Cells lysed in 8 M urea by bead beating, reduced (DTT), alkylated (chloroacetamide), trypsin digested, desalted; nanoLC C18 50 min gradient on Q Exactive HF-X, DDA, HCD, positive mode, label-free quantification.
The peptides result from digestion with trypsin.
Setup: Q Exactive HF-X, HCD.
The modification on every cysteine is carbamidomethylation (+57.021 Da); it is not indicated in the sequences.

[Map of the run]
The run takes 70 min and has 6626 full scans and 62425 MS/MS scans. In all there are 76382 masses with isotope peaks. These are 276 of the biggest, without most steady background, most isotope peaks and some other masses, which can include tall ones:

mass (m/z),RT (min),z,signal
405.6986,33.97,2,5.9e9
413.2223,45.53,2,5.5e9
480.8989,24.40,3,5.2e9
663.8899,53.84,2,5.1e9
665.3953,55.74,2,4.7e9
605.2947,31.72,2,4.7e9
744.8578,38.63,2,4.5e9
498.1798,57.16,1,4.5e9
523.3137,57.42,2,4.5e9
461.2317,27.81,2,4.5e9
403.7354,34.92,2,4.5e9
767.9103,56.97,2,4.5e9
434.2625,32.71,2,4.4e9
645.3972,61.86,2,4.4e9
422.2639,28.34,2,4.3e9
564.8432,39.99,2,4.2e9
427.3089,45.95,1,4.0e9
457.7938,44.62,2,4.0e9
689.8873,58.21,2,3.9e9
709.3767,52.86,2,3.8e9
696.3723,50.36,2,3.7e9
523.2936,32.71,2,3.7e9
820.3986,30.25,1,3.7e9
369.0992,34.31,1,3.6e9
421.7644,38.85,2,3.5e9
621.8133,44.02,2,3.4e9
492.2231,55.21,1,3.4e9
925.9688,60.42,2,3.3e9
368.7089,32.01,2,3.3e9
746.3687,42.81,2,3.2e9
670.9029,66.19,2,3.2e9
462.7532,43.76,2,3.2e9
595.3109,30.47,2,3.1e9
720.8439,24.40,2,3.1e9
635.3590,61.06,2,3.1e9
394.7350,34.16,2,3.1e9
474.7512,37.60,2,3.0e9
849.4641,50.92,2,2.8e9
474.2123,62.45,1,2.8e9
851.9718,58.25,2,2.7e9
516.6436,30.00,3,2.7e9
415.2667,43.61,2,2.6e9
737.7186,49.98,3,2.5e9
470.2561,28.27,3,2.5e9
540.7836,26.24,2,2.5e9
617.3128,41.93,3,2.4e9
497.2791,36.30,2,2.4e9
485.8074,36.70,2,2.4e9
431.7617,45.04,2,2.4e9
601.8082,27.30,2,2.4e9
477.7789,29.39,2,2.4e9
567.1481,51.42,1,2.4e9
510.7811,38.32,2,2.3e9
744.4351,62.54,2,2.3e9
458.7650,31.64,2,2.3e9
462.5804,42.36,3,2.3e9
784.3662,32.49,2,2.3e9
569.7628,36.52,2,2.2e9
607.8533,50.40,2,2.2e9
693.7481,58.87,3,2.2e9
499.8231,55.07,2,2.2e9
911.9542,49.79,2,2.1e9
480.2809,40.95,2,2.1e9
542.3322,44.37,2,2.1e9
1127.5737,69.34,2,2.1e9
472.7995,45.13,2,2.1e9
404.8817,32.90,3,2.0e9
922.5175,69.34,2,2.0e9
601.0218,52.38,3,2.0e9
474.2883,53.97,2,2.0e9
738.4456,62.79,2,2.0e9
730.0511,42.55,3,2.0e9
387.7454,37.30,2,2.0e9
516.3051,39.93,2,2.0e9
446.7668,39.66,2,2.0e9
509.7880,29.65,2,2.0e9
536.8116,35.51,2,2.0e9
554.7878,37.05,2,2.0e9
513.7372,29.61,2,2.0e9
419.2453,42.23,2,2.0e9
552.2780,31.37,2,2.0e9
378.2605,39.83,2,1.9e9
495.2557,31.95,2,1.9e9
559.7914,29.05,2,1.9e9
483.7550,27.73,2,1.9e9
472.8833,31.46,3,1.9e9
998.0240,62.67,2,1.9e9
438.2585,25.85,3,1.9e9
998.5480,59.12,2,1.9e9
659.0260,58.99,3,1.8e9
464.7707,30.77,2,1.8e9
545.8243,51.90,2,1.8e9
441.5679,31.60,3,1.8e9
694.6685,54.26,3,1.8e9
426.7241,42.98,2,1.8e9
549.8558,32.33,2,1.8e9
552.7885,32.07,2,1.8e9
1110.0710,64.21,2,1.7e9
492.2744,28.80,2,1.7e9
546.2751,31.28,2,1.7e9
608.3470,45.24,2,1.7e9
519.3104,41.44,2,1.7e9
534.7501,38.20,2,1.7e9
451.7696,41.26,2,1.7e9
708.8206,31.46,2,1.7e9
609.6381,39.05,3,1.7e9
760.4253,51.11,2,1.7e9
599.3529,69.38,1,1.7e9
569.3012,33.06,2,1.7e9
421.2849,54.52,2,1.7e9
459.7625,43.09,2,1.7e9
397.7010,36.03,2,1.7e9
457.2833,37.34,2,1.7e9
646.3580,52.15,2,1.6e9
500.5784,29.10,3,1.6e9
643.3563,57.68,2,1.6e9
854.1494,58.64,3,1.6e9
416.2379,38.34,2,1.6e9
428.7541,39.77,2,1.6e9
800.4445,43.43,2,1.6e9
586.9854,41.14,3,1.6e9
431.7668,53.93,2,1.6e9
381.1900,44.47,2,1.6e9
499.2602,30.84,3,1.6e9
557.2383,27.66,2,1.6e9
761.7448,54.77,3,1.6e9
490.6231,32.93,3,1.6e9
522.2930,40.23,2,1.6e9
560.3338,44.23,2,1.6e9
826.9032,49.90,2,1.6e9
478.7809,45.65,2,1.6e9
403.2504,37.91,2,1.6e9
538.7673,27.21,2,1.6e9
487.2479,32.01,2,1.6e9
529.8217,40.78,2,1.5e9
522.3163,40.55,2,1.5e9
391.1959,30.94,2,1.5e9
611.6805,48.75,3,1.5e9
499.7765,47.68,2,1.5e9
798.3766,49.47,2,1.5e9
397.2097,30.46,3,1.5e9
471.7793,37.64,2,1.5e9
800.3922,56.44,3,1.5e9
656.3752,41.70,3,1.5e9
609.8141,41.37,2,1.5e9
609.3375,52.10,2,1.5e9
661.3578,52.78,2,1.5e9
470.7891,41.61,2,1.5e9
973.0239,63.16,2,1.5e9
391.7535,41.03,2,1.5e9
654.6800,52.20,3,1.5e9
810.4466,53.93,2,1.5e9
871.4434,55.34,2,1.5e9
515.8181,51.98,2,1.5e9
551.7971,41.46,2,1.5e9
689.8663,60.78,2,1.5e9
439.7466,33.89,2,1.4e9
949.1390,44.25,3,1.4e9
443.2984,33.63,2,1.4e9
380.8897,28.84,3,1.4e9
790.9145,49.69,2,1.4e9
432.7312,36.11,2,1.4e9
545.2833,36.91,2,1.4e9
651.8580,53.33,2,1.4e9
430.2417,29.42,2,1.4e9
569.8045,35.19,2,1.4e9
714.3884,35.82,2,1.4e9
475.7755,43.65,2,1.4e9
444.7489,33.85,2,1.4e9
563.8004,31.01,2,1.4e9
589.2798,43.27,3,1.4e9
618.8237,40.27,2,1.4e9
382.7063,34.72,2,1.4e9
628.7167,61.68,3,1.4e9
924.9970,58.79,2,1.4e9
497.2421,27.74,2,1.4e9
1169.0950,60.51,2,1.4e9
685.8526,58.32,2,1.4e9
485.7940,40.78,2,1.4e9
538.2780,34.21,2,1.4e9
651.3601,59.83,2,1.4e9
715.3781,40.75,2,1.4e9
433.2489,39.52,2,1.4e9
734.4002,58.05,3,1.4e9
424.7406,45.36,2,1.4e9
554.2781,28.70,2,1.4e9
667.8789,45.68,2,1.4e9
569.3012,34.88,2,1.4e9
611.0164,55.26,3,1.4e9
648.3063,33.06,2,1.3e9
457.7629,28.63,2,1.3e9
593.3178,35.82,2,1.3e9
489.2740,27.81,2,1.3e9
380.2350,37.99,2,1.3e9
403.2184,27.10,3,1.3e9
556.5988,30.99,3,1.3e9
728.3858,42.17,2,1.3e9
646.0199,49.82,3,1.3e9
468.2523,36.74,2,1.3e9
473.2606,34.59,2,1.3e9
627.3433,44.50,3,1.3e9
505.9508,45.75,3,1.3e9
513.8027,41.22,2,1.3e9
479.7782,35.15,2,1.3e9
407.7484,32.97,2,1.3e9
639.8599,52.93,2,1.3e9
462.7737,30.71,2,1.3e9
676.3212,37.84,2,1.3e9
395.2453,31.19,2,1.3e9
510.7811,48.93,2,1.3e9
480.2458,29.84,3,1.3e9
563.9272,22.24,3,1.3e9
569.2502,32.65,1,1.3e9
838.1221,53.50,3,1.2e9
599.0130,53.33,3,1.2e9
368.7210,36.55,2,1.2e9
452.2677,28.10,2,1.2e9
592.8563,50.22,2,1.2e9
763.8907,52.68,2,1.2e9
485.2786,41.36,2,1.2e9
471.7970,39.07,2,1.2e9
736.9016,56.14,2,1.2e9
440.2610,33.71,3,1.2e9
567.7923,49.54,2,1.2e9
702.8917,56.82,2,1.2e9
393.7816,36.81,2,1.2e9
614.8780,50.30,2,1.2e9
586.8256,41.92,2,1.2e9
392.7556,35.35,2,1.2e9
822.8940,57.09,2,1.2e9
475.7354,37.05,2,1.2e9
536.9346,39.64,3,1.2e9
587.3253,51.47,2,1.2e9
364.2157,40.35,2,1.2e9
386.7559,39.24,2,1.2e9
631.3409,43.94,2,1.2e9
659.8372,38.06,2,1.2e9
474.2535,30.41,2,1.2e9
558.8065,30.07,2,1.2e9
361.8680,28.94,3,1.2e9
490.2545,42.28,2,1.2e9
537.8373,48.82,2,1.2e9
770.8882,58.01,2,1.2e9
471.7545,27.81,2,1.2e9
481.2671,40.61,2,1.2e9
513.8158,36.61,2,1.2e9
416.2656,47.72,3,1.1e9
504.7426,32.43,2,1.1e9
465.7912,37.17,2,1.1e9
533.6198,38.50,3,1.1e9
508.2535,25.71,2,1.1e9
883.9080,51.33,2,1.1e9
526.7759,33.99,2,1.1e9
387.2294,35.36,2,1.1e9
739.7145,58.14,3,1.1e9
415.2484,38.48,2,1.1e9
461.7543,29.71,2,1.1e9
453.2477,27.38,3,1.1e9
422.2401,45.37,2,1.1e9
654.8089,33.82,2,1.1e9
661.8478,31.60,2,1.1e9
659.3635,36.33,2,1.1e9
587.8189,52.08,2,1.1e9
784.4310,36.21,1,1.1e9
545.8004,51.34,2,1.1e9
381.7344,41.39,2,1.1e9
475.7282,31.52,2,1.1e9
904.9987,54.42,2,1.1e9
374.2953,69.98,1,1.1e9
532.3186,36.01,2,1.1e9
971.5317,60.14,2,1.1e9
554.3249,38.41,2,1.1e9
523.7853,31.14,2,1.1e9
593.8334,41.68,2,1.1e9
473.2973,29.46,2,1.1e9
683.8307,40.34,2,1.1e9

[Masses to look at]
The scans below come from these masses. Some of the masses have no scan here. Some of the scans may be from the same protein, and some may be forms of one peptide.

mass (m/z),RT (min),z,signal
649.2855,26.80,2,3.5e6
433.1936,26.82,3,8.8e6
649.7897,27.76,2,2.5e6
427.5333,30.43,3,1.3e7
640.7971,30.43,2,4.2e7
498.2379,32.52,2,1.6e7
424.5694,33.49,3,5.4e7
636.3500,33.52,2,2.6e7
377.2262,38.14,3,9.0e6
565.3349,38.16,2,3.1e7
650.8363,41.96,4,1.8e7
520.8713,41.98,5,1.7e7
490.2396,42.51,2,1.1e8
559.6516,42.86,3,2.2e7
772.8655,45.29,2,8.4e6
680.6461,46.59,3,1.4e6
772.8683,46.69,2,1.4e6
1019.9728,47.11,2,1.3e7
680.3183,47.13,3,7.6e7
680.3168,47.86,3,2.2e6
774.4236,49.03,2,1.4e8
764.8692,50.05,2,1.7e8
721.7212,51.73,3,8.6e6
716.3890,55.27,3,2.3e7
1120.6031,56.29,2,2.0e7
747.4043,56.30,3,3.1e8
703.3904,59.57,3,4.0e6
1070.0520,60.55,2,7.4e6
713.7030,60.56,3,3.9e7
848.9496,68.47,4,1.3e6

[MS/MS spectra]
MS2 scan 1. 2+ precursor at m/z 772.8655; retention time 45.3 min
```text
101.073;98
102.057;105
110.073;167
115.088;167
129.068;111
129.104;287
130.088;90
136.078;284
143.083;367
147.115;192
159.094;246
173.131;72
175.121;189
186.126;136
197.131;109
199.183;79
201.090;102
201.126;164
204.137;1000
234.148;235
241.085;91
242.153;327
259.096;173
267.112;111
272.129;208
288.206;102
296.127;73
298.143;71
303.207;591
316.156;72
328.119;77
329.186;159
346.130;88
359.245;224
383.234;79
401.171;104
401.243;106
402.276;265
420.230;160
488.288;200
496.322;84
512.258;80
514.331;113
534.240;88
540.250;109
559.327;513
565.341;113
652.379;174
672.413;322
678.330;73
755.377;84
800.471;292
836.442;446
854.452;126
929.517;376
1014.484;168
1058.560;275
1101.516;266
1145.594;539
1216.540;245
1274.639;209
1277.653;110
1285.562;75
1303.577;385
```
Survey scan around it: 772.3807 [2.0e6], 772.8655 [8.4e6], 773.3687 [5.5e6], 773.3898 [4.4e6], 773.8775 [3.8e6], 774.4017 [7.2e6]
Labelled peaks: 147.115 is y1, 204.137 is y2, 303.207 is y3, 402.276 is y4, 565.341 is y5, 652.379 is y6, 854.452 is y7, 1014.484 is y8, 1101.516 is y9, 1216.540 is y10, 1303.577 is y11, 129.068 is b2, 242.153 is b3, 329.186 is b4, 129.104 is y1-H2O, 130.088 is y1-NH3, 186.126 is y2-H2O, 836.442 is y7-H2O, 1285.562 is y11-H2O, 101.073 is a2, 173.131 is LS-CO internal, 201.126 is LS internal, 298.143 is LSD-H2O internal, 316.156 is LSD internal, 136.078 is immonium Y, 159.094 is immonium W
Candidate peptides:
- GALSDSCW(+15.99)SYVVGK: good, 90%

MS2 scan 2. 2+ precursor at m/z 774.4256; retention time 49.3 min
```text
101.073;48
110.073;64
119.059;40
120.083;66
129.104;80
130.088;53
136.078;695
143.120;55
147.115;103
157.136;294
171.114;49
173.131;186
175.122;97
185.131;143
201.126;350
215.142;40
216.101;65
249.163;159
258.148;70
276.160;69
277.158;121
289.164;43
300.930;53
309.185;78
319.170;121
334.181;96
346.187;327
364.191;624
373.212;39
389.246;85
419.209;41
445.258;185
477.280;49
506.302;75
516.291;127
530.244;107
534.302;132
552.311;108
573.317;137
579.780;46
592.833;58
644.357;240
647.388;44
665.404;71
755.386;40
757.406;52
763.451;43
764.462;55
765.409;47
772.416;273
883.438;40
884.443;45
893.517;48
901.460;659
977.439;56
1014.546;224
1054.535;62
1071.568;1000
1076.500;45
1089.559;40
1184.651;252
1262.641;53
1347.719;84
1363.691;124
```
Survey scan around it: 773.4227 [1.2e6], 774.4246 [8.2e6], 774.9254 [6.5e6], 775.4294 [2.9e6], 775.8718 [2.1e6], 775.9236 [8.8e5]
Labelled peaks: 175.122 is y1, 289.164 is y2, 346.187 is y3, 445.258 is y4, 573.317 is y5, 644.357 is y6, 772.416 is y7, 901.460 is y8, 1014.546 is y9, 1071.568 is y10, 1184.651 is y11, 592.833 is y11^2, 1347.719 is y12, 201.126 is b2, 364.191 is b3, 477.280 is b4, 534.302 is b5, 647.388 is b6, 755.386 is y7-NH3, 1054.535 is y10-NH3, 516.291 is b5-H2O, 173.131 is a2, 506.302 is a5, 143.120 is LG-CO internal, 171.114 is LG internal, 249.163 is LY-CO internal, 277.158 is LY internal, 334.181 is YLG internal, 101.073 is immonium Q, 136.078 is immonium Y
Candidate peptides:
- SLYLGIEQAQVGNR: firm, 99%

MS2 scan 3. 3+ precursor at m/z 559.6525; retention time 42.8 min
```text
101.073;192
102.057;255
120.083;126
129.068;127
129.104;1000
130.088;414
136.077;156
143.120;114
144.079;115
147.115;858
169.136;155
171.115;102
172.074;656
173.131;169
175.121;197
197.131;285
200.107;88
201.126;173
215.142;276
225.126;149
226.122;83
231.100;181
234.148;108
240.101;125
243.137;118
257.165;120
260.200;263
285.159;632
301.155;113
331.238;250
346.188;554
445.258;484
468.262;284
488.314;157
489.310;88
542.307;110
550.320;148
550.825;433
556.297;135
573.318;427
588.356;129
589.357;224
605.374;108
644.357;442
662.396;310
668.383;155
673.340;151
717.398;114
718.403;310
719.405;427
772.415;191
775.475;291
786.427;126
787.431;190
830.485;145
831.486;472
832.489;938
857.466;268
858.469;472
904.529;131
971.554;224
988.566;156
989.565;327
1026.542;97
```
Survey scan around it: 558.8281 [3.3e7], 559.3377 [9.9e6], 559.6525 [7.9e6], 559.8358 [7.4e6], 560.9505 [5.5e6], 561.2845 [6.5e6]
Labelled peaks: 175.121 is y1, 346.188 is y3, 445.258 is y4, 573.318 is y5, 644.357 is y6, 772.415 is y7, 605.374 is b5, 662.396 is b6, 775.475 is b7, 904.529 is b8, 556.297 is y5-NH3, 101.073 is immonium Q, 102.057 is immonium E, 136.077 is immonium Y
Candidate peptides:
- KSLYLGIEQAQVGNR isolated at M+1: firm, 99%

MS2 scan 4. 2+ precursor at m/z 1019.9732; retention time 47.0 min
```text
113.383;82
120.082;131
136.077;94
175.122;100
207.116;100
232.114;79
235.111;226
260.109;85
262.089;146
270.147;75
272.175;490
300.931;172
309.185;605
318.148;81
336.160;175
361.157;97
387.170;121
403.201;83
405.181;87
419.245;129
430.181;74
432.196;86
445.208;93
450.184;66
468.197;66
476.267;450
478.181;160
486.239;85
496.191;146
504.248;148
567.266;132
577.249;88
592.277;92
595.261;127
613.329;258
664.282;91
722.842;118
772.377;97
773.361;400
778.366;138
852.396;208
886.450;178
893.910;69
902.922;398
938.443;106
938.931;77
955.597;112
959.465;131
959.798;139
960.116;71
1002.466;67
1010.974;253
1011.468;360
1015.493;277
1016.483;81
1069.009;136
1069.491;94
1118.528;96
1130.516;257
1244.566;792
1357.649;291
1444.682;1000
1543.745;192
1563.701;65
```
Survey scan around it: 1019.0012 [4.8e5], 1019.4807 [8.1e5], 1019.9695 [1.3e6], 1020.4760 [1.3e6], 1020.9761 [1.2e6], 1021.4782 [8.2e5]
Labelled peaks: 175.122 is y1, 272.175 is y2, 419.245 is y3, 476.267 is y4, 613.329 is y5, 773.361 is y6, 886.450 is y7, 1015.493 is y8, 1130.516 is y9, 1244.566 is y10, 1357.649 is y11, 1444.682 is y12, 722.842 is y12^2, 1543.745 is y13, 772.377 is y13^2, 852.396 is y14^2, 902.922 is y15^2, 938.443 is y16^2, 235.111 is b2, 336.160 is b3, 496.191 is b4, 595.261 is b5, 893.910 is y15-H2O^2, 318.148 is b3-H2O, 478.181 is b4-H2O, 577.249 is b5-H2O, 664.282 is b6-H2O, 207.116 is a2, 468.197 is a4, 567.266 is a5, 1010.974 is parent-H2O^2, 1011.468 is parent-NH3^2, 232.114 is CV-CO internal, 260.109 is CV internal, 262.089 is TC internal, 361.157 is TCV internal, 432.196 is ATCV internal, 120.082 is immonium F, 136.077 is immonium Y
Candidate peptides:
- YATCVSINDEICHGFPR: firm, 99%

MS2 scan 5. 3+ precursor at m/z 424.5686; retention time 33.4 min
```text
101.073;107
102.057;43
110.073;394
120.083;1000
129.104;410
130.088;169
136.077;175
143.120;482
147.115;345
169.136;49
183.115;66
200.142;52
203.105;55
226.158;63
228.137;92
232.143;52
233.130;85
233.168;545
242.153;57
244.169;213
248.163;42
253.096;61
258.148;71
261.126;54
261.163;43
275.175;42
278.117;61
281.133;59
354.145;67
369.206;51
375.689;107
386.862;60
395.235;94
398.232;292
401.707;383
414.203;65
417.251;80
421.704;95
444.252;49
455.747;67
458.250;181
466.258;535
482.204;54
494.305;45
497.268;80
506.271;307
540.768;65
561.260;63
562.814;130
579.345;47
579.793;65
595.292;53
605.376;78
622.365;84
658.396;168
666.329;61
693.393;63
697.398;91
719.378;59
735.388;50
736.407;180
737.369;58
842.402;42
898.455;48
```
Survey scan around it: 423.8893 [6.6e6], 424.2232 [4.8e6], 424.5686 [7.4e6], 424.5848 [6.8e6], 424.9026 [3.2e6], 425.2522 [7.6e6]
Labelled peaks: 147.115 is y1, 275.175 is y2, 417.251 is y4, 658.396 is y7, 398.232 is y8^2, 455.747 is y9^2, 506.271 is y10^2, 562.814 is y11^2, 261.163 is b2, 129.104 is y1-H2O, 130.088 is y1-NH3, 258.148 is y2-NH3, 497.268 is y10-H2O^2, 233.168 is a2, 242.153 is GAI internal, 253.096 is DH internal, 354.145 is TDH internal, 101.073 is immonium Q, 110.073 is immonium H, 120.083 is immonium F
Candidate peptides:
- FITDHGAIAAQK: firm, 99%

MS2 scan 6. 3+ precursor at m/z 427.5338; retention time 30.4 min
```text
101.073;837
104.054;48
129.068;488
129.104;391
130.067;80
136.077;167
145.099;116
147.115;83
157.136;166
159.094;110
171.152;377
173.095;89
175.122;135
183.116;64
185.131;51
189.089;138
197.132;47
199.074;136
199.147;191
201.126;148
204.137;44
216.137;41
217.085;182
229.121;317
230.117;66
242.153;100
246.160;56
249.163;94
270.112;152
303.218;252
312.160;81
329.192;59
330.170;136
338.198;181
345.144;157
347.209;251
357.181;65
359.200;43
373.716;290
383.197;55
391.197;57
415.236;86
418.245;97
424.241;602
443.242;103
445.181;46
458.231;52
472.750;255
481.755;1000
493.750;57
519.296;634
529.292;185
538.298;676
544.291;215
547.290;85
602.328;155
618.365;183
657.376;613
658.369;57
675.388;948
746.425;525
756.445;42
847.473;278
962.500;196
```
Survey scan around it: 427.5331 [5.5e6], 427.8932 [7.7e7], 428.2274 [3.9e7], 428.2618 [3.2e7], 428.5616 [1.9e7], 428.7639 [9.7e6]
Labelled peaks: 175.122 is y1, 246.160 is y2, 347.209 is y3, 216.137 is b2, 329.192 is y3-H2O, 445.181 is b4-NH3, 104.054 is immonium M, 159.094 is immonium W
Candidate peptides:
- SKMDDNGWTAR: good, 90%

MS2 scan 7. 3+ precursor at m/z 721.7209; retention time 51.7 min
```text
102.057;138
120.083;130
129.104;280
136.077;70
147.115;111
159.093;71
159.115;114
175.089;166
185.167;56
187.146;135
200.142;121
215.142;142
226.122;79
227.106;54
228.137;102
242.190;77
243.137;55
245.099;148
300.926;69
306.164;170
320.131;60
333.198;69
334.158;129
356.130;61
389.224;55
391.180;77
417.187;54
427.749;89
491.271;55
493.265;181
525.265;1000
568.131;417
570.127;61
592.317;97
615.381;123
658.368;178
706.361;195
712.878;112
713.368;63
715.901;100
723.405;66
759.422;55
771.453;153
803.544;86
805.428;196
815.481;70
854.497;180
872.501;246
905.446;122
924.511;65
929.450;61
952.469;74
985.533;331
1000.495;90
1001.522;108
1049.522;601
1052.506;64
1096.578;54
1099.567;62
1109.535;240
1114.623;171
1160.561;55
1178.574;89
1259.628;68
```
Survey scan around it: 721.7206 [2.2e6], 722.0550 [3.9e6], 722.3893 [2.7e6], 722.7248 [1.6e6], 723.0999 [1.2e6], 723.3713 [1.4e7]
Labelled peaks: 147.115 is y1, 333.198 is y2, 491.271 is y4, 592.317 is y5, 706.361 is y6, 805.428 is y7, 952.469 is y8, 1049.522 is y9, 525.265 is y9^2, 1178.574 is y10, 242.190 is b2, 658.368 is b6, 771.453 is b7, 872.501 is b8, 1114.623 is b10, 129.104 is y1-H2O, 493.265 is y9-CH4SO^2, 1160.561 is y10-H2O, 854.497 is b8-H2O, 427.749 is b8-H2O^2, 187.146 is IT-CO internal, 215.142 is IT internal, 227.106 is EP internal, 243.137 is IE internal, 245.099 is PM(+15.99) internal, 417.187 is EGMV internal, 102.057 is immonium E, 159.093 is immonium W
Candidate peptides:
- LKEGMVITIEPM(+15.99)VNTGTWK: firm, 99%

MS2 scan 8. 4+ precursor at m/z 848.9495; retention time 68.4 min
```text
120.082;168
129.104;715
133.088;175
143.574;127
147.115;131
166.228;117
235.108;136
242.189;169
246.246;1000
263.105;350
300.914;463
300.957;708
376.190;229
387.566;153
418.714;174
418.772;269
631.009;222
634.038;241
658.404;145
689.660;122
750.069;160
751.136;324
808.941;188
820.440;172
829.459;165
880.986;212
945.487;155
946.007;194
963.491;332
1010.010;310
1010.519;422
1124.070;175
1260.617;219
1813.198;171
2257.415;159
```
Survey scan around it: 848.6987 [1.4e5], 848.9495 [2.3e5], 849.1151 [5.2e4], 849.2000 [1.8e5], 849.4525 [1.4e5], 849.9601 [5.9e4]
Labelled peaks: 147.115 is y1, 880.986 is y16^2, 945.487 is y17^2, 1010.010 is y18^2, 1124.070 is y20^2, 963.491 is y26^3, 263.105 is b2, 376.190 is b3, 1260.617 is b11, 129.104 is y1-H2O, 235.108 is a2, 120.082 is immonium F, 1010.519 is y18^2 13C
Candidate peptides:
- DFIKPGITSWDIEEFVDKFITDHGAIAAQK isolated at M+1: good, 90%

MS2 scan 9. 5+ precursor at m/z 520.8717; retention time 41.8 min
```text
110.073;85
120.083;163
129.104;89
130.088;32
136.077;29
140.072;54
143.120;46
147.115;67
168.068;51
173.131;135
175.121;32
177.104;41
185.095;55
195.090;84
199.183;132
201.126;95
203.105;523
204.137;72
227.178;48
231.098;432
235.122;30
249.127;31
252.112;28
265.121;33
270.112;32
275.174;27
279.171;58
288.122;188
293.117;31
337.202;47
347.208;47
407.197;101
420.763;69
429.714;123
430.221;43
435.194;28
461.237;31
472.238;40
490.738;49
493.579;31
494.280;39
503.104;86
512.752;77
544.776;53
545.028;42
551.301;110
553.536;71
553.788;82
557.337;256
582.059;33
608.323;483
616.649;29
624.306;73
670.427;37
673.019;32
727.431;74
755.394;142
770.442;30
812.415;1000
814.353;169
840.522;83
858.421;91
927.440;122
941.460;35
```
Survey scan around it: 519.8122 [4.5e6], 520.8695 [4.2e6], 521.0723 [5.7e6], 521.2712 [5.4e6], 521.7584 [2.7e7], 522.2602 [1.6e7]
Labelled peaks: 147.115 is y1, 204.137 is y2, 275.174 is y3, 461.237 is y5, 624.306 is y6, 858.421 is y8, 429.714 is y8^2, 493.579 is y14^3, 673.019 is y20^3, 129.104 is y1-H2O, 130.088 is y1-NH3, 249.127 is a2, 110.073 is immonium H, 120.083 is immonium F, 136.077 is immonium Y
Candidate peptides:
- EFIGHGIGPTIHESPAVPHYGEAGK: good, 90%
Probably mixed in: TEGFGGFTAR [z=2] - 175.121 is y1, 231.098 is b2, 288.122 is b3, 347.208 is y3, 435.194 is b4, 494.280 is y4, 551.301 is y5, 608.323 is y6, 755.394 is y7, 812.415 is y8, 941.460 is y9

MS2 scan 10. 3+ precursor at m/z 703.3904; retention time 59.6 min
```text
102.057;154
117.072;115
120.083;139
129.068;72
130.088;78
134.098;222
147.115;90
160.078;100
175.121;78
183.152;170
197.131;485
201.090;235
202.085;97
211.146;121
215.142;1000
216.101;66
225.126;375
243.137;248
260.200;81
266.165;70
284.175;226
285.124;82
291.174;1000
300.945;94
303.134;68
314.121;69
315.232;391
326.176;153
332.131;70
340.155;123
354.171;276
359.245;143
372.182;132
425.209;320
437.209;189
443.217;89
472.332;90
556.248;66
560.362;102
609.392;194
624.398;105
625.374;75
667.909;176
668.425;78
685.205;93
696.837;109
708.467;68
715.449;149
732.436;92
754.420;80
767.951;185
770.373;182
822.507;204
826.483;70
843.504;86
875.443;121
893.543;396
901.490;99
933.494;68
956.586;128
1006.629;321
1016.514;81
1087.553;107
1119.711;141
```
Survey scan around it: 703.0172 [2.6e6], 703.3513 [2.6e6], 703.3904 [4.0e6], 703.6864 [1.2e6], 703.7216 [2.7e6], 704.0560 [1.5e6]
Labelled peaks: 175.121 is y1, 359.245 is y3, 472.332 is y4, 609.392 is y5, 708.467 is y6, 822.507 is y7, 893.543 is y8, 1006.629 is y9, 1119.711 is y10, 560.362 is y10^2, 667.909 is y13^2, 732.436 is y14^2, 767.951 is y15^2, 243.137 is b2, 372.182 is b3, 443.217 is b4, 225.126 is b2-H2O, 354.171 is b3-H2O, 425.209 is b4-H2O, 556.248 is b5-H2O, 102.057 is a1, 215.142 is a2, 129.068 is GA internal, 201.090 is EA internal, 216.101 is SGA internal, 314.121 is EAM-H2O internal, 332.131 is EAM internal
Candidate peptides:
- EIEAMAESGALLANVHIALR: firm, 99%

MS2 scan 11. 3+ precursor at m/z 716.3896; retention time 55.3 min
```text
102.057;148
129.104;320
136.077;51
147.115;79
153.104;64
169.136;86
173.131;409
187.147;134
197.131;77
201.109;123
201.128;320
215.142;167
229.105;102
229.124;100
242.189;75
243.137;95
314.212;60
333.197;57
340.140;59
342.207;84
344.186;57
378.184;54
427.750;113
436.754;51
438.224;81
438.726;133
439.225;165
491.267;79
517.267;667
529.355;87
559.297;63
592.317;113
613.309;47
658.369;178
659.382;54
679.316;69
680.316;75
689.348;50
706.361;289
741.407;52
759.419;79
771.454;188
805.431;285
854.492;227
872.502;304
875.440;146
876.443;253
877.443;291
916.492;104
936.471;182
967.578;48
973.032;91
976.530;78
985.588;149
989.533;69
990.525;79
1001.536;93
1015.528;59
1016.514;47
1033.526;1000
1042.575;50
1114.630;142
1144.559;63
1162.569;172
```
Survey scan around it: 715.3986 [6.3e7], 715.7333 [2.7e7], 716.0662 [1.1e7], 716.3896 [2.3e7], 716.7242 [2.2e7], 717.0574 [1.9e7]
Compared with scan 7, the neutral mass is about 15.99 Da lighter. Recurring here: that scan's b8, b10, y1, y2, y4, y5, y6 and y7. Moved by the same mass, divided by the ion's charge: that scan's y8 to 936.471, y9 to 1033.526, y9^2 to 517.267, y10 to 1162.569.
Labelled peaks: 147.115 is y1, 333.197 is y2, 491.267 is y4, 592.317 is y5, 706.361 is y6, 805.431 is y7, 936.471 is y8, 1033.526 is y9, 517.267 is y9^2, 1162.569 is y10, 242.189 is b2, 559.297 is b5, 658.369 is b6, 771.454 is b7, 872.502 is b8, 436.754 is b8^2, 985.588 is b9, 1114.630 is b10, 129.104 is y1-H2O, 1144.559 is y10-H2O, 854.492 is b8-H2O, 427.750 is b8-H2O^2, 967.578 is b9-H2O, 187.147 is IT-CO internal, 197.131 is IT-H2O internal, 201.109 is PM-CO internal, 215.142 is IT internal, 229.105 is PM internal, 243.137 is IE internal, 314.212 is VIT internal, 344.186 is TIE internal, 102.057 is immonium E
Candidate peptides:
- LKEGMVITIEPMVNTGTWK: firm, 99%

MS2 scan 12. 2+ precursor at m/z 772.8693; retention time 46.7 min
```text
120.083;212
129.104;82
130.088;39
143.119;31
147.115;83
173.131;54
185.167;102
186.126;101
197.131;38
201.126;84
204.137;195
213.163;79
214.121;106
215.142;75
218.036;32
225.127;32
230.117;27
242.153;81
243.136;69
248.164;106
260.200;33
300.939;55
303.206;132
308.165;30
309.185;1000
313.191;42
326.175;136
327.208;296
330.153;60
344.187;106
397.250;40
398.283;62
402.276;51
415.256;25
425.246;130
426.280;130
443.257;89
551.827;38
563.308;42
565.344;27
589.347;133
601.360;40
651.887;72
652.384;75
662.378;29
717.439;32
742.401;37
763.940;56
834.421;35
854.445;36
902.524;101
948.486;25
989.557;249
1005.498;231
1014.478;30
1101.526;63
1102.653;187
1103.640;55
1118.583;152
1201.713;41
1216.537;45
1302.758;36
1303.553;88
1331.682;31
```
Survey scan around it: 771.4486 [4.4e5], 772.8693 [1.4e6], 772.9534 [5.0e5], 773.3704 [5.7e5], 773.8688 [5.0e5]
Labelled peaks: 147.115 is y1, 204.137 is y2, 303.206 is y3, 402.276 is y4, 565.344 is y5, 652.384 is y6, 854.445 is y7, 1014.478 is y8, 1101.526 is y9, 1216.537 is y10, 1303.553 is y11, 242.153 is b3, 129.104 is y1-H2O, 130.088 is y1-NH3, 186.126 is y2-H2O
Candidate peptides:
- GALSDSCW(+15.99)SYVVGK: tentative, 40%

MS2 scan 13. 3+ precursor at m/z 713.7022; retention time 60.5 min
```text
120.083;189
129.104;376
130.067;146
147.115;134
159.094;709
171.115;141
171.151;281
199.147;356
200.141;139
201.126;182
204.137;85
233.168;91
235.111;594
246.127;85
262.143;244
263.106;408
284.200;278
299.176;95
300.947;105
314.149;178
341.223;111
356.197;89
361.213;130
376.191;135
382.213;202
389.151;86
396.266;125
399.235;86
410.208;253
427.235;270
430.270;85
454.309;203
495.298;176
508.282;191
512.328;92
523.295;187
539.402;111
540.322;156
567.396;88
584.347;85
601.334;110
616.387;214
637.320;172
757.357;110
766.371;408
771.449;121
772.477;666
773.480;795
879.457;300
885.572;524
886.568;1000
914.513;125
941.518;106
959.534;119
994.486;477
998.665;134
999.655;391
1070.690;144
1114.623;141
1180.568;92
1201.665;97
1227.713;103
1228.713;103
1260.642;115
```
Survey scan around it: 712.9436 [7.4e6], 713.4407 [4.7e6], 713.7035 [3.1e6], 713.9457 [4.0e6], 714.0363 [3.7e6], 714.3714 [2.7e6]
Labelled peaks: 147.115 is y1, 262.143 is y2, 361.213 is y3, 508.282 is y4, 766.371 is y6, 879.457 is y7, 994.486 is y8, 1180.568 is y9, 263.106 is b2, 376.191 is b3, 771.449 is b7, 959.534 is b9, 1260.642 is b11, 129.104 is y1-H2O, 941.518 is b9-H2O, 235.111 is a2, 389.151 is SWD internal, 396.266 is IKPG internal, 120.083 is immonium F, 159.094 is immonium W
Candidate peptides:
- DFIKPGITSWDIEEFVDK: firm, 99%
Probably mixed in: LGANAILGVSIAVAR [z=2] - 171.115 is b2, 356.197 is b4, 427.235 is b5, 540.322 is b6, 616.387 is y6, 772.477 is y8

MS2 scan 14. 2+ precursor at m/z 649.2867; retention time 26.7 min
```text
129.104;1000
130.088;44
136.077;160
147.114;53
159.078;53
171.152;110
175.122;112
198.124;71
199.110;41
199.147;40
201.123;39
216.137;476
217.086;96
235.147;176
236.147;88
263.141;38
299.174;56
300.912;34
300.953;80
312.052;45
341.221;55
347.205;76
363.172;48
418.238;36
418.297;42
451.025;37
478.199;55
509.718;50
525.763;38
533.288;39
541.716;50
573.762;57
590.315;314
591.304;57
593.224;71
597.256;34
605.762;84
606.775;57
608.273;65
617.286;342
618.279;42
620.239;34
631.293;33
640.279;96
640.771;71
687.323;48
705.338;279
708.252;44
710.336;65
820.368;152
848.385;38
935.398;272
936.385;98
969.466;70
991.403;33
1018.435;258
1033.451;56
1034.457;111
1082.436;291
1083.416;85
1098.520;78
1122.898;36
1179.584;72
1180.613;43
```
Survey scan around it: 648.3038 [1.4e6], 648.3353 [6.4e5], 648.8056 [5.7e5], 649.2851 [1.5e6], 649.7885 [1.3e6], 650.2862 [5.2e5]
Compared with scan 6, the neutral mass is about 16.98 Da heavier. Shared peaks include that scan's b2, y1 and y3.
Labelled peaks: 175.122 is y1, 347.205 is y3, 533.288 is y4, 590.315 is y5, 705.338 is y6, 820.368 is y7, 935.398 is y8, 1082.436 is y9, 541.716 is y9^2, 605.762 is y10^2, 216.137 is b2, 363.172 is b3, 478.199 is b4, 593.224 is b5, 708.252 is b6, 687.323 is y6-H2O, 1018.435 is y9-CH4SO, 509.718 is y9-CH4SO^2, 597.256 is y10-NH3^2, 198.124 is b2-H2O, 199.110 is b2-NH3, 299.174 is b3-CH4SO, 617.286 is parent-CH4SO^2, 640.279 is parent-H2O^2, 640.771 is parent-NH3^2
Candidate peptides:
- SKM(+15.99)DDN(+0.98)GWTAR: firm, 99%

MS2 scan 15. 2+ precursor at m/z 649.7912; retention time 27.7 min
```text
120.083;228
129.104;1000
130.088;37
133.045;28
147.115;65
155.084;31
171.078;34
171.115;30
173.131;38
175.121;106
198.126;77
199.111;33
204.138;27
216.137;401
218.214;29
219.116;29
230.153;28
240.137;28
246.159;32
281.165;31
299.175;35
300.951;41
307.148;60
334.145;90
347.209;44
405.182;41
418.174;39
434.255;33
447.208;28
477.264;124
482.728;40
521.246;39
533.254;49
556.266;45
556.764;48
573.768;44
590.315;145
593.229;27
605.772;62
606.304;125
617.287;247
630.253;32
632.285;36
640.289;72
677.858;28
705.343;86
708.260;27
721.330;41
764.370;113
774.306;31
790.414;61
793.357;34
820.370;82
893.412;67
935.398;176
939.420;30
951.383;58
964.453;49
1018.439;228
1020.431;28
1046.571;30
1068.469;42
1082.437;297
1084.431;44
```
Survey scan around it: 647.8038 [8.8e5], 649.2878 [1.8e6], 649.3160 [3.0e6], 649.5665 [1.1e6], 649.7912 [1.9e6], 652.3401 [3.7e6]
Labelled peaks: 175.121 is y1, 246.159 is y2, 347.209 is y3, 590.315 is y5, 705.343 is y6, 820.370 is y7, 935.398 is y8, 1082.437 is y9, 605.772 is y10^2, 216.137 is b2, 593.229 is b5, 708.260 is b6, 1018.439 is y9-CH4SO, 573.768 is y10-CH4SO^2, 198.126 is b2-H2O, 199.111 is b2-NH3, 299.175 is b3-CH4SO, 617.287 is parent-CH4SO^2
Candidate peptides:
- SKM(+15.99)DDN(+0.98)GWTAR isolated at M+1: good, 90%

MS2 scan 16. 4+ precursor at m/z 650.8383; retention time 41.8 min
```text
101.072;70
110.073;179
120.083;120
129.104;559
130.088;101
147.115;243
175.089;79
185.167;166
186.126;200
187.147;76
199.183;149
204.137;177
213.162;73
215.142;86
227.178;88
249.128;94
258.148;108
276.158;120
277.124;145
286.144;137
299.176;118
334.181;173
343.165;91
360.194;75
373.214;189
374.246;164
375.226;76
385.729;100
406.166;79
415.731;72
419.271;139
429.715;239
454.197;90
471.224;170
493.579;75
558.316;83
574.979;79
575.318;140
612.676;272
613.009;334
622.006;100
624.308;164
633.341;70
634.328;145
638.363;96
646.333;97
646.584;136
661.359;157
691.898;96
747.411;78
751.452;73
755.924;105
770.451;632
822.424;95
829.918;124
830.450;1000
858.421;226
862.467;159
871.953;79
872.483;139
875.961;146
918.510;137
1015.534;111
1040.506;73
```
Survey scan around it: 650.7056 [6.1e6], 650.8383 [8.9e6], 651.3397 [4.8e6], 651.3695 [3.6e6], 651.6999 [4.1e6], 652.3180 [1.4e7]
The same neutral mass as scan 9, at another charge and at about the same time. Recurring here: scan 9's y1, y2, y6, y8, y8^2 and y14^3.
Labelled peaks: 147.115 is y1, 204.137 is y2, 624.308 is y6, 858.421 is y8, 429.715 is y8^2, 493.579 is y14^3, 277.124 is b2, 822.424 is b16^2, 871.953 is b17^2, 129.104 is y1-H2O, 130.088 is y1-NH3, 186.126 is y2-H2O, 258.148 is y3-NH3, 249.128 is a2, 646.333 is parent-H2O^4, 646.584 is parent-NH3^4, 110.073 is immonium H, 120.083 is immonium F
Candidate peptides:
- EFIGHGIGPTIHESPAVPHYGEAGK: good, 90%
Probably mixed in: GDLGQPVGGFPEK [z=2] - 276.158 is y2, 286.144 is b3, 343.165 is b4, 373.214 is y3, 471.224 is b5, 634.328 is y6, 830.450 is y8, 1015.534 is y10

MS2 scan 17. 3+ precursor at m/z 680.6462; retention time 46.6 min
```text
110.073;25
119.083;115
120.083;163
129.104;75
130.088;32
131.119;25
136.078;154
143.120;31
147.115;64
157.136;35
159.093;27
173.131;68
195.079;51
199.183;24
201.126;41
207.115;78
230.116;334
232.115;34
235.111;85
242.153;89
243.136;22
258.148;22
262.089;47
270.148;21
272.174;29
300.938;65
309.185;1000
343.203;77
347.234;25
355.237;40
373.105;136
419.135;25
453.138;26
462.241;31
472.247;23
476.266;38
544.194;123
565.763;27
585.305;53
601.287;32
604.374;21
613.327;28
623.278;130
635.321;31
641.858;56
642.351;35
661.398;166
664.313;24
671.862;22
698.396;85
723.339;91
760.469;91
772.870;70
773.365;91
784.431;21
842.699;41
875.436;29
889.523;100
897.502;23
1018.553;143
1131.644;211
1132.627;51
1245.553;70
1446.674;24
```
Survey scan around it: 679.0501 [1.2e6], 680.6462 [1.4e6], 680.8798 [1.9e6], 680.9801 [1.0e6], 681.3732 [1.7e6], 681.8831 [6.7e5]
Against scan 4, the neutral mass is about 0.98 Da heavier. Shared peaks include scan 4's b2, y2, y4, y5 and y6. Shifted by that mass, divided by the ion's charge: that scan's y10 to 1245.553, y12^2 to 723.339, y13^2 to 772.870.
Labelled peaks: 272.174 is y2, 476.266 is y4, 613.327 is y5, 773.365 is y6, 565.763 is y9^2, 1245.553 is y10, 623.278 is y10^2, 723.339 is y12^2, 772.870 is y13^2, 235.111 is b2, 207.115 is a2, 110.073 is immonium H, 120.083 is immonium F, 136.078 is immonium Y
Candidate peptides:
- YATCVSIN(+0.98)DEICHGFPR: firm, 98%

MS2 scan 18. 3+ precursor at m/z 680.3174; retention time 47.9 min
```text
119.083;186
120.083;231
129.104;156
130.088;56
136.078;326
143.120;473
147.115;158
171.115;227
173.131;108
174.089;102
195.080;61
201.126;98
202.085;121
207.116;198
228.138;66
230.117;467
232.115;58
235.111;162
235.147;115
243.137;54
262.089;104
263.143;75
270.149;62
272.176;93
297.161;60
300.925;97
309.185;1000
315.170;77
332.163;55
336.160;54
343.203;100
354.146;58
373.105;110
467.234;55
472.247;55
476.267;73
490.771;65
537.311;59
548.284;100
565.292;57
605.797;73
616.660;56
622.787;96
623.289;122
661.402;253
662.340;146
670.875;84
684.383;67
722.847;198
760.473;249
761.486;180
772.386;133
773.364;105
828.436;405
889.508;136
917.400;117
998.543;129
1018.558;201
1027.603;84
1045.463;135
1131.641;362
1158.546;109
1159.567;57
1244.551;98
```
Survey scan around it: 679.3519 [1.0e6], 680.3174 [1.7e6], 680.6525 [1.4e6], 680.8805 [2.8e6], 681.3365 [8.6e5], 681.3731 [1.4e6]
Same neutral mass as scan 4, in a different charge state. Shared peaks include scan 4's b2, b3, y2, y4, y6, y12^2 and y13^2.
Labelled peaks: 272.176 is y2, 476.267 is y4, 773.364 is y6, 622.787 is y10^2, 722.847 is y12^2, 772.386 is y13^2, 235.111 is b2, 336.160 is b3, 207.116 is a2, 297.161 is SIN-H2O internal, 315.170 is SIN internal, 120.083 is immonium F, 136.078 is immonium Y, 623.289 is y10^2 13C
Candidate peptides:
- YATCVSINDEICHGFPR: good, 90%

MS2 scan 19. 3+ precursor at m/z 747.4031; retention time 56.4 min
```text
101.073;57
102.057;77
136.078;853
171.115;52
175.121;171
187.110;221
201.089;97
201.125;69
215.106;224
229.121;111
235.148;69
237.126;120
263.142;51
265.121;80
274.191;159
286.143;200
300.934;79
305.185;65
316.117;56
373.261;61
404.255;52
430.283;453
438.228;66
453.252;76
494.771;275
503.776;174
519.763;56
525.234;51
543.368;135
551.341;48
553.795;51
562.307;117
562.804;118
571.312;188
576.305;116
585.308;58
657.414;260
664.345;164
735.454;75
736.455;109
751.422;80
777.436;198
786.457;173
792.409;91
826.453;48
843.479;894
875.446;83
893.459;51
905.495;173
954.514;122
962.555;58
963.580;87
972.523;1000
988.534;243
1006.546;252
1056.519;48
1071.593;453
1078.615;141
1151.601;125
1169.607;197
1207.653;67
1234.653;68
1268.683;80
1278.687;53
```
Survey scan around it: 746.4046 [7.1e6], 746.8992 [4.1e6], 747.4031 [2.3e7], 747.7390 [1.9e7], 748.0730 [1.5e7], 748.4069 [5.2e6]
Labelled peaks: 175.121 is y1, 274.191 is y2, 373.261 is y3, 430.283 is y4, 543.368 is y5, 657.414 is y6, 786.457 is y7, 843.479 is y8, 972.523 is y9, 1071.593 is y10, 1234.653 is y11, 171.115 is b2, 286.143 is b3, 664.345 is b7, 777.436 is b8, 905.495 is b9, 453.252 is b9^2, 1006.546 is b10, 503.776 is b10^2, 1169.607 is b11, 585.308 is b11^2, 1268.683 is b12, 826.453 is y8-NH3, 954.514 is y9-H2O, 988.534 is b10-H2O, 494.771 is b10-H2O^2, 1151.601 is b11-H2O, 576.305 is b11-H2O^2, 201.125 is DI-CO internal, 229.121 is DI internal, 235.148 is YV-CO internal, 237.126 is TY-CO internal, 263.142 is YV internal, 265.121 is TY internal, 316.117 is EGE internal, 101.073 is immonium Q, 102.057 is immonium E, 136.078 is immonium Y
Candidate peptides:
- IGDIGHAIQTYVEGENLGVVR: firm, 99%

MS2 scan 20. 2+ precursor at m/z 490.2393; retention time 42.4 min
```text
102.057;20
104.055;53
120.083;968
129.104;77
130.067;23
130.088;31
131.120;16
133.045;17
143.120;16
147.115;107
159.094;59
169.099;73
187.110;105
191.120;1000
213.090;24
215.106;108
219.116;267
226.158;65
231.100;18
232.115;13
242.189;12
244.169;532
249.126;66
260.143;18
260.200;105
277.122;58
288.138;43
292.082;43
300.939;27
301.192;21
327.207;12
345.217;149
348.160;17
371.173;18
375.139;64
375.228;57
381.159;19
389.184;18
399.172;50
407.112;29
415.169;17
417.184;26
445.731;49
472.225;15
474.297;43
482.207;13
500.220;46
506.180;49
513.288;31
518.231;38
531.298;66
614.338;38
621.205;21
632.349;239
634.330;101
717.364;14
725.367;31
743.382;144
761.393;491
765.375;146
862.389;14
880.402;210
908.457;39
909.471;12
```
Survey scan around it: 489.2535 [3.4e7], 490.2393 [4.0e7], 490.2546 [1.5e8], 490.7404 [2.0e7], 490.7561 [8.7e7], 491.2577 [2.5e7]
Labelled peaks: 147.115 is y1, 260.200 is y2, 375.228 is y3, 474.297 is y4, 634.330 is y5, 765.375 is y6, 880.402 is y7, 215.106 is b2, 506.180 is b4, 129.104 is y1-H2O, 130.088 is y1-NH3, 242.189 is y2-H2O, 862.389 is y7-H2O, 187.110 is a2, 104.055 is immonium M, 133.045 is immonium C(cam)
Candidate peptides:
- VDMCVDLK: firm, 99%
Probably mixed in: AFETWTPK [z=2] - 219.116 is b2, 244.169 is y2, 345.217 is y3, 348.160 is b3, 531.298 is y4, 632.349 is y5, 761.393 is y6, 908.457 is y7

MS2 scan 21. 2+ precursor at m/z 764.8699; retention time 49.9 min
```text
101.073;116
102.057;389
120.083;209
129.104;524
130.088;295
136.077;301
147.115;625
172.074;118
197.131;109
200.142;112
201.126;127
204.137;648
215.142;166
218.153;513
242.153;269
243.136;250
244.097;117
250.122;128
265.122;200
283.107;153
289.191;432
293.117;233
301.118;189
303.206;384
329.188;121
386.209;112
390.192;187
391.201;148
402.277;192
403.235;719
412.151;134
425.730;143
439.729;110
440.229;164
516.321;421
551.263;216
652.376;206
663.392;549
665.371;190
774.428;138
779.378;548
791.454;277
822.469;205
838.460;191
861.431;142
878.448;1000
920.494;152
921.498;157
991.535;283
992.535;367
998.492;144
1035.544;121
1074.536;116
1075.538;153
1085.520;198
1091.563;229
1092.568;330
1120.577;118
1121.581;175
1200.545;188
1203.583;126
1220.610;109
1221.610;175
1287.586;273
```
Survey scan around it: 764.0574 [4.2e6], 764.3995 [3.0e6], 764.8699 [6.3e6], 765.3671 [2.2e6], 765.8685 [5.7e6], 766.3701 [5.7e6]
Relative to scan 1, this peptide measures about 15.99 Da lighter. Shared peaks include that scan's b3, b4, y1, y2, y3, y4 and y6. Shifted by that mass: scan 1's y7 to 838.460, y8 to 998.492, y9 to 1085.520, y10 to 1200.545, y11 to 1287.586.
Labelled peaks: 147.115 is y1, 204.137 is y2, 303.206 is y3, 402.277 is y4, 652.376 is y6, 838.460 is y7, 998.492 is y8, 1085.520 is y9, 1200.545 is y10, 1287.586 is y11, 242.153 is b3, 329.188 is b4, 129.104 is y1-H2O, 130.088 is y1-NH3, 101.073 is a2, 136.077 is immonium Y
Candidate peptides:
- GALSDSCWSYVVGK: firm, 99%

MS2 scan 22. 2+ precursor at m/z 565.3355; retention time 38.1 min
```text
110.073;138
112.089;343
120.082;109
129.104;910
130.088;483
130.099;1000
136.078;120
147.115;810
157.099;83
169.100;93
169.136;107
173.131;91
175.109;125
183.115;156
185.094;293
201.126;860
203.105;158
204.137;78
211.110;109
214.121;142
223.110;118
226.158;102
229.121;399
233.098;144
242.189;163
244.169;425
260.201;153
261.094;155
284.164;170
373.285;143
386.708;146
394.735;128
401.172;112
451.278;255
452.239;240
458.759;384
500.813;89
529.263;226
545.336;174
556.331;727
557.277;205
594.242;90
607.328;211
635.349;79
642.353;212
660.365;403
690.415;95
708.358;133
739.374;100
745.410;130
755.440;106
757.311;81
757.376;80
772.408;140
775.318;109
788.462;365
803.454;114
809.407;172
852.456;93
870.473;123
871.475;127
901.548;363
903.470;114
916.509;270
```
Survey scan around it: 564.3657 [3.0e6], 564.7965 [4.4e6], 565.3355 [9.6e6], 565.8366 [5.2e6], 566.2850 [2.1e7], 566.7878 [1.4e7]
Labelled peaks: 147.115 is y1, 260.201 is y2, 373.285 is y3, 545.336 is y5, 660.365 is y6, 788.462 is y7, 394.735 is y7^2, 901.548 is y8, 451.278 is y8^2, 500.813 is y9^2, 229.121 is b2, 642.353 is b6, 757.376 is b7, 870.473 is b8, 129.104 is y1-H2O, 130.088 is y1-NH3, 242.189 is y2-H2O, 211.110 is b2-H2O, 284.164 is b5-H2O^2, 739.374 is b7-H2O, 852.456 is b8-H2O, 201.126 is a2, 556.331 is parent-H2O^2, 401.172 is DGDL internal
Candidate peptides:
- EVLKDGDLIK: firm, 99%
Probably mixed in: EMVHDYLPK [z=2] - 244.169 is y2, 261.094 is b2, 635.349 is y5, 772.408 is y6, 775.318 is b6, 871.475 is y7

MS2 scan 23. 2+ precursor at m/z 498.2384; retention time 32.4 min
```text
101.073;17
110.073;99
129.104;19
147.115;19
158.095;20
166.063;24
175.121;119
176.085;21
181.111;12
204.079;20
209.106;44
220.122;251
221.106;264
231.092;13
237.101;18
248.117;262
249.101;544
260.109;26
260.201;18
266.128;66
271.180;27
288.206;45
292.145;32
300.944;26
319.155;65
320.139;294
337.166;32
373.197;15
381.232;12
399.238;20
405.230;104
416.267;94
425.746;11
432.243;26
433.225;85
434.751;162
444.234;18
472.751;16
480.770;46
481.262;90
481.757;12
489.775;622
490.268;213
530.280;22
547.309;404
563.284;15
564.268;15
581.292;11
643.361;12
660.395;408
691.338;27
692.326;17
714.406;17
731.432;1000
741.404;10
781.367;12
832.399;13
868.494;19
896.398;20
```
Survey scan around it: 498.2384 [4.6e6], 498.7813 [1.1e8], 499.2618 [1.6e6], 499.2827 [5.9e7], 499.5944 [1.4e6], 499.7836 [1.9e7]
Relative to scan 20, this peptide measures about 16.00 Da heavier. Shared peaks include scan 20's y1 and y2. Shifted by that mass: scan 20's y6 to 781.367, y7 to 896.398.
Labelled peaks: 147.115 is y1, 260.201 is y2, 781.367 is y6, 896.398 is y7, 129.104 is y1-H2O
Candidate peptides:
- VDM(+15.99)CVDLK: good, 90%

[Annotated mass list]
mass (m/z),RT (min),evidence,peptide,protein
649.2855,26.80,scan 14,SKM(+15.99)DDN(+0.98)GWTAR,map
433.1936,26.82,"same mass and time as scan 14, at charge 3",SKM(+15.99)DDN(+0.98)GWTAR,map
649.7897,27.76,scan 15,SKM(+15.99)DDN(+0.98)GWTAR isolated at M+1,map
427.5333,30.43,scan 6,SKMDDNGWTAR,map
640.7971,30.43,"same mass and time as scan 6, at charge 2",SKMDDNGWTAR,map
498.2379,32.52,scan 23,VDM(+15.99)CVDLK,map
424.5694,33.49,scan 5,FITDHGAIAAQK,map
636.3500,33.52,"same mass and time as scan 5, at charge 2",FITDHGAIAAQK,map
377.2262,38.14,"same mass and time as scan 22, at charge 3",EVLKDGDLIK,map
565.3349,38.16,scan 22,EVLKDGDLIK,map
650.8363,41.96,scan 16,EFIGHGIGPTIHESPAVPHYGEAGK,map
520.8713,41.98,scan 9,EFIGHGIGPTIHESPAVPHYGEAGK,map
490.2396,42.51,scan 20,VDMCVDLK,map
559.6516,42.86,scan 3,KSLYLGIEQAQVGNR isolated at M+1,map
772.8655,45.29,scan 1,GALSDSCW(+15.99)SYVVGK,map
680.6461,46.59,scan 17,YATCVSIN(+0.98)DEICHGFPR,map
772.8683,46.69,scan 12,GALSDSCW(+15.99)SYVVGK (only a guess),"map, if the peptide is right"
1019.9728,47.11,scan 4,YATCVSINDEICHGFPR,map
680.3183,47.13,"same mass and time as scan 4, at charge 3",YATCVSINDEICHGFPR,map
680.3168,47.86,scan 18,YATCVSINDEICHGFPR,map
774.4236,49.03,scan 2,SLYLGIEQAQVGNR,map
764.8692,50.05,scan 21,GALSDSCWSYVVGK,map
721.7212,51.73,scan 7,LKEGMVITIEPM(+15.99)VNTGTWK,map
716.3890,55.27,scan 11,LKEGMVITIEPMVNTGTWK,map
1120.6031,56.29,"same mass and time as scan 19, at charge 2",IGDIGHAIQTYVEGENLGVVR,map
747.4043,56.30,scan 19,IGDIGHAIQTYVEGENLGVVR,map
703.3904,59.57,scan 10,EIEAMAESGALLANVHIALR,map
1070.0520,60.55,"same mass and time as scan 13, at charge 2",DFIKPGITSWDIEEFVDK,map
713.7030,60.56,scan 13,DFIKPGITSWDIEEFVDK,map
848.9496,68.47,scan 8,DFIKPGITSWDIEEFVDKFITDHGAIAAQK isolated at M+1,map

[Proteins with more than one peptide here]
- Scans 1, 2, 3, 4, 5, 6, 7, 8, 9, 10, 11, 13, 14, 15, 16, 17, 18, 19, 20, 21, 22 and 23: 14 peptides of Methionine aminopeptidase (map, A0AAW9JYD3). These scans cover residues 9-58, 65-81, 83-114, 128-188 and 192-221 of its 251 residues. Scan 12 may belong here too.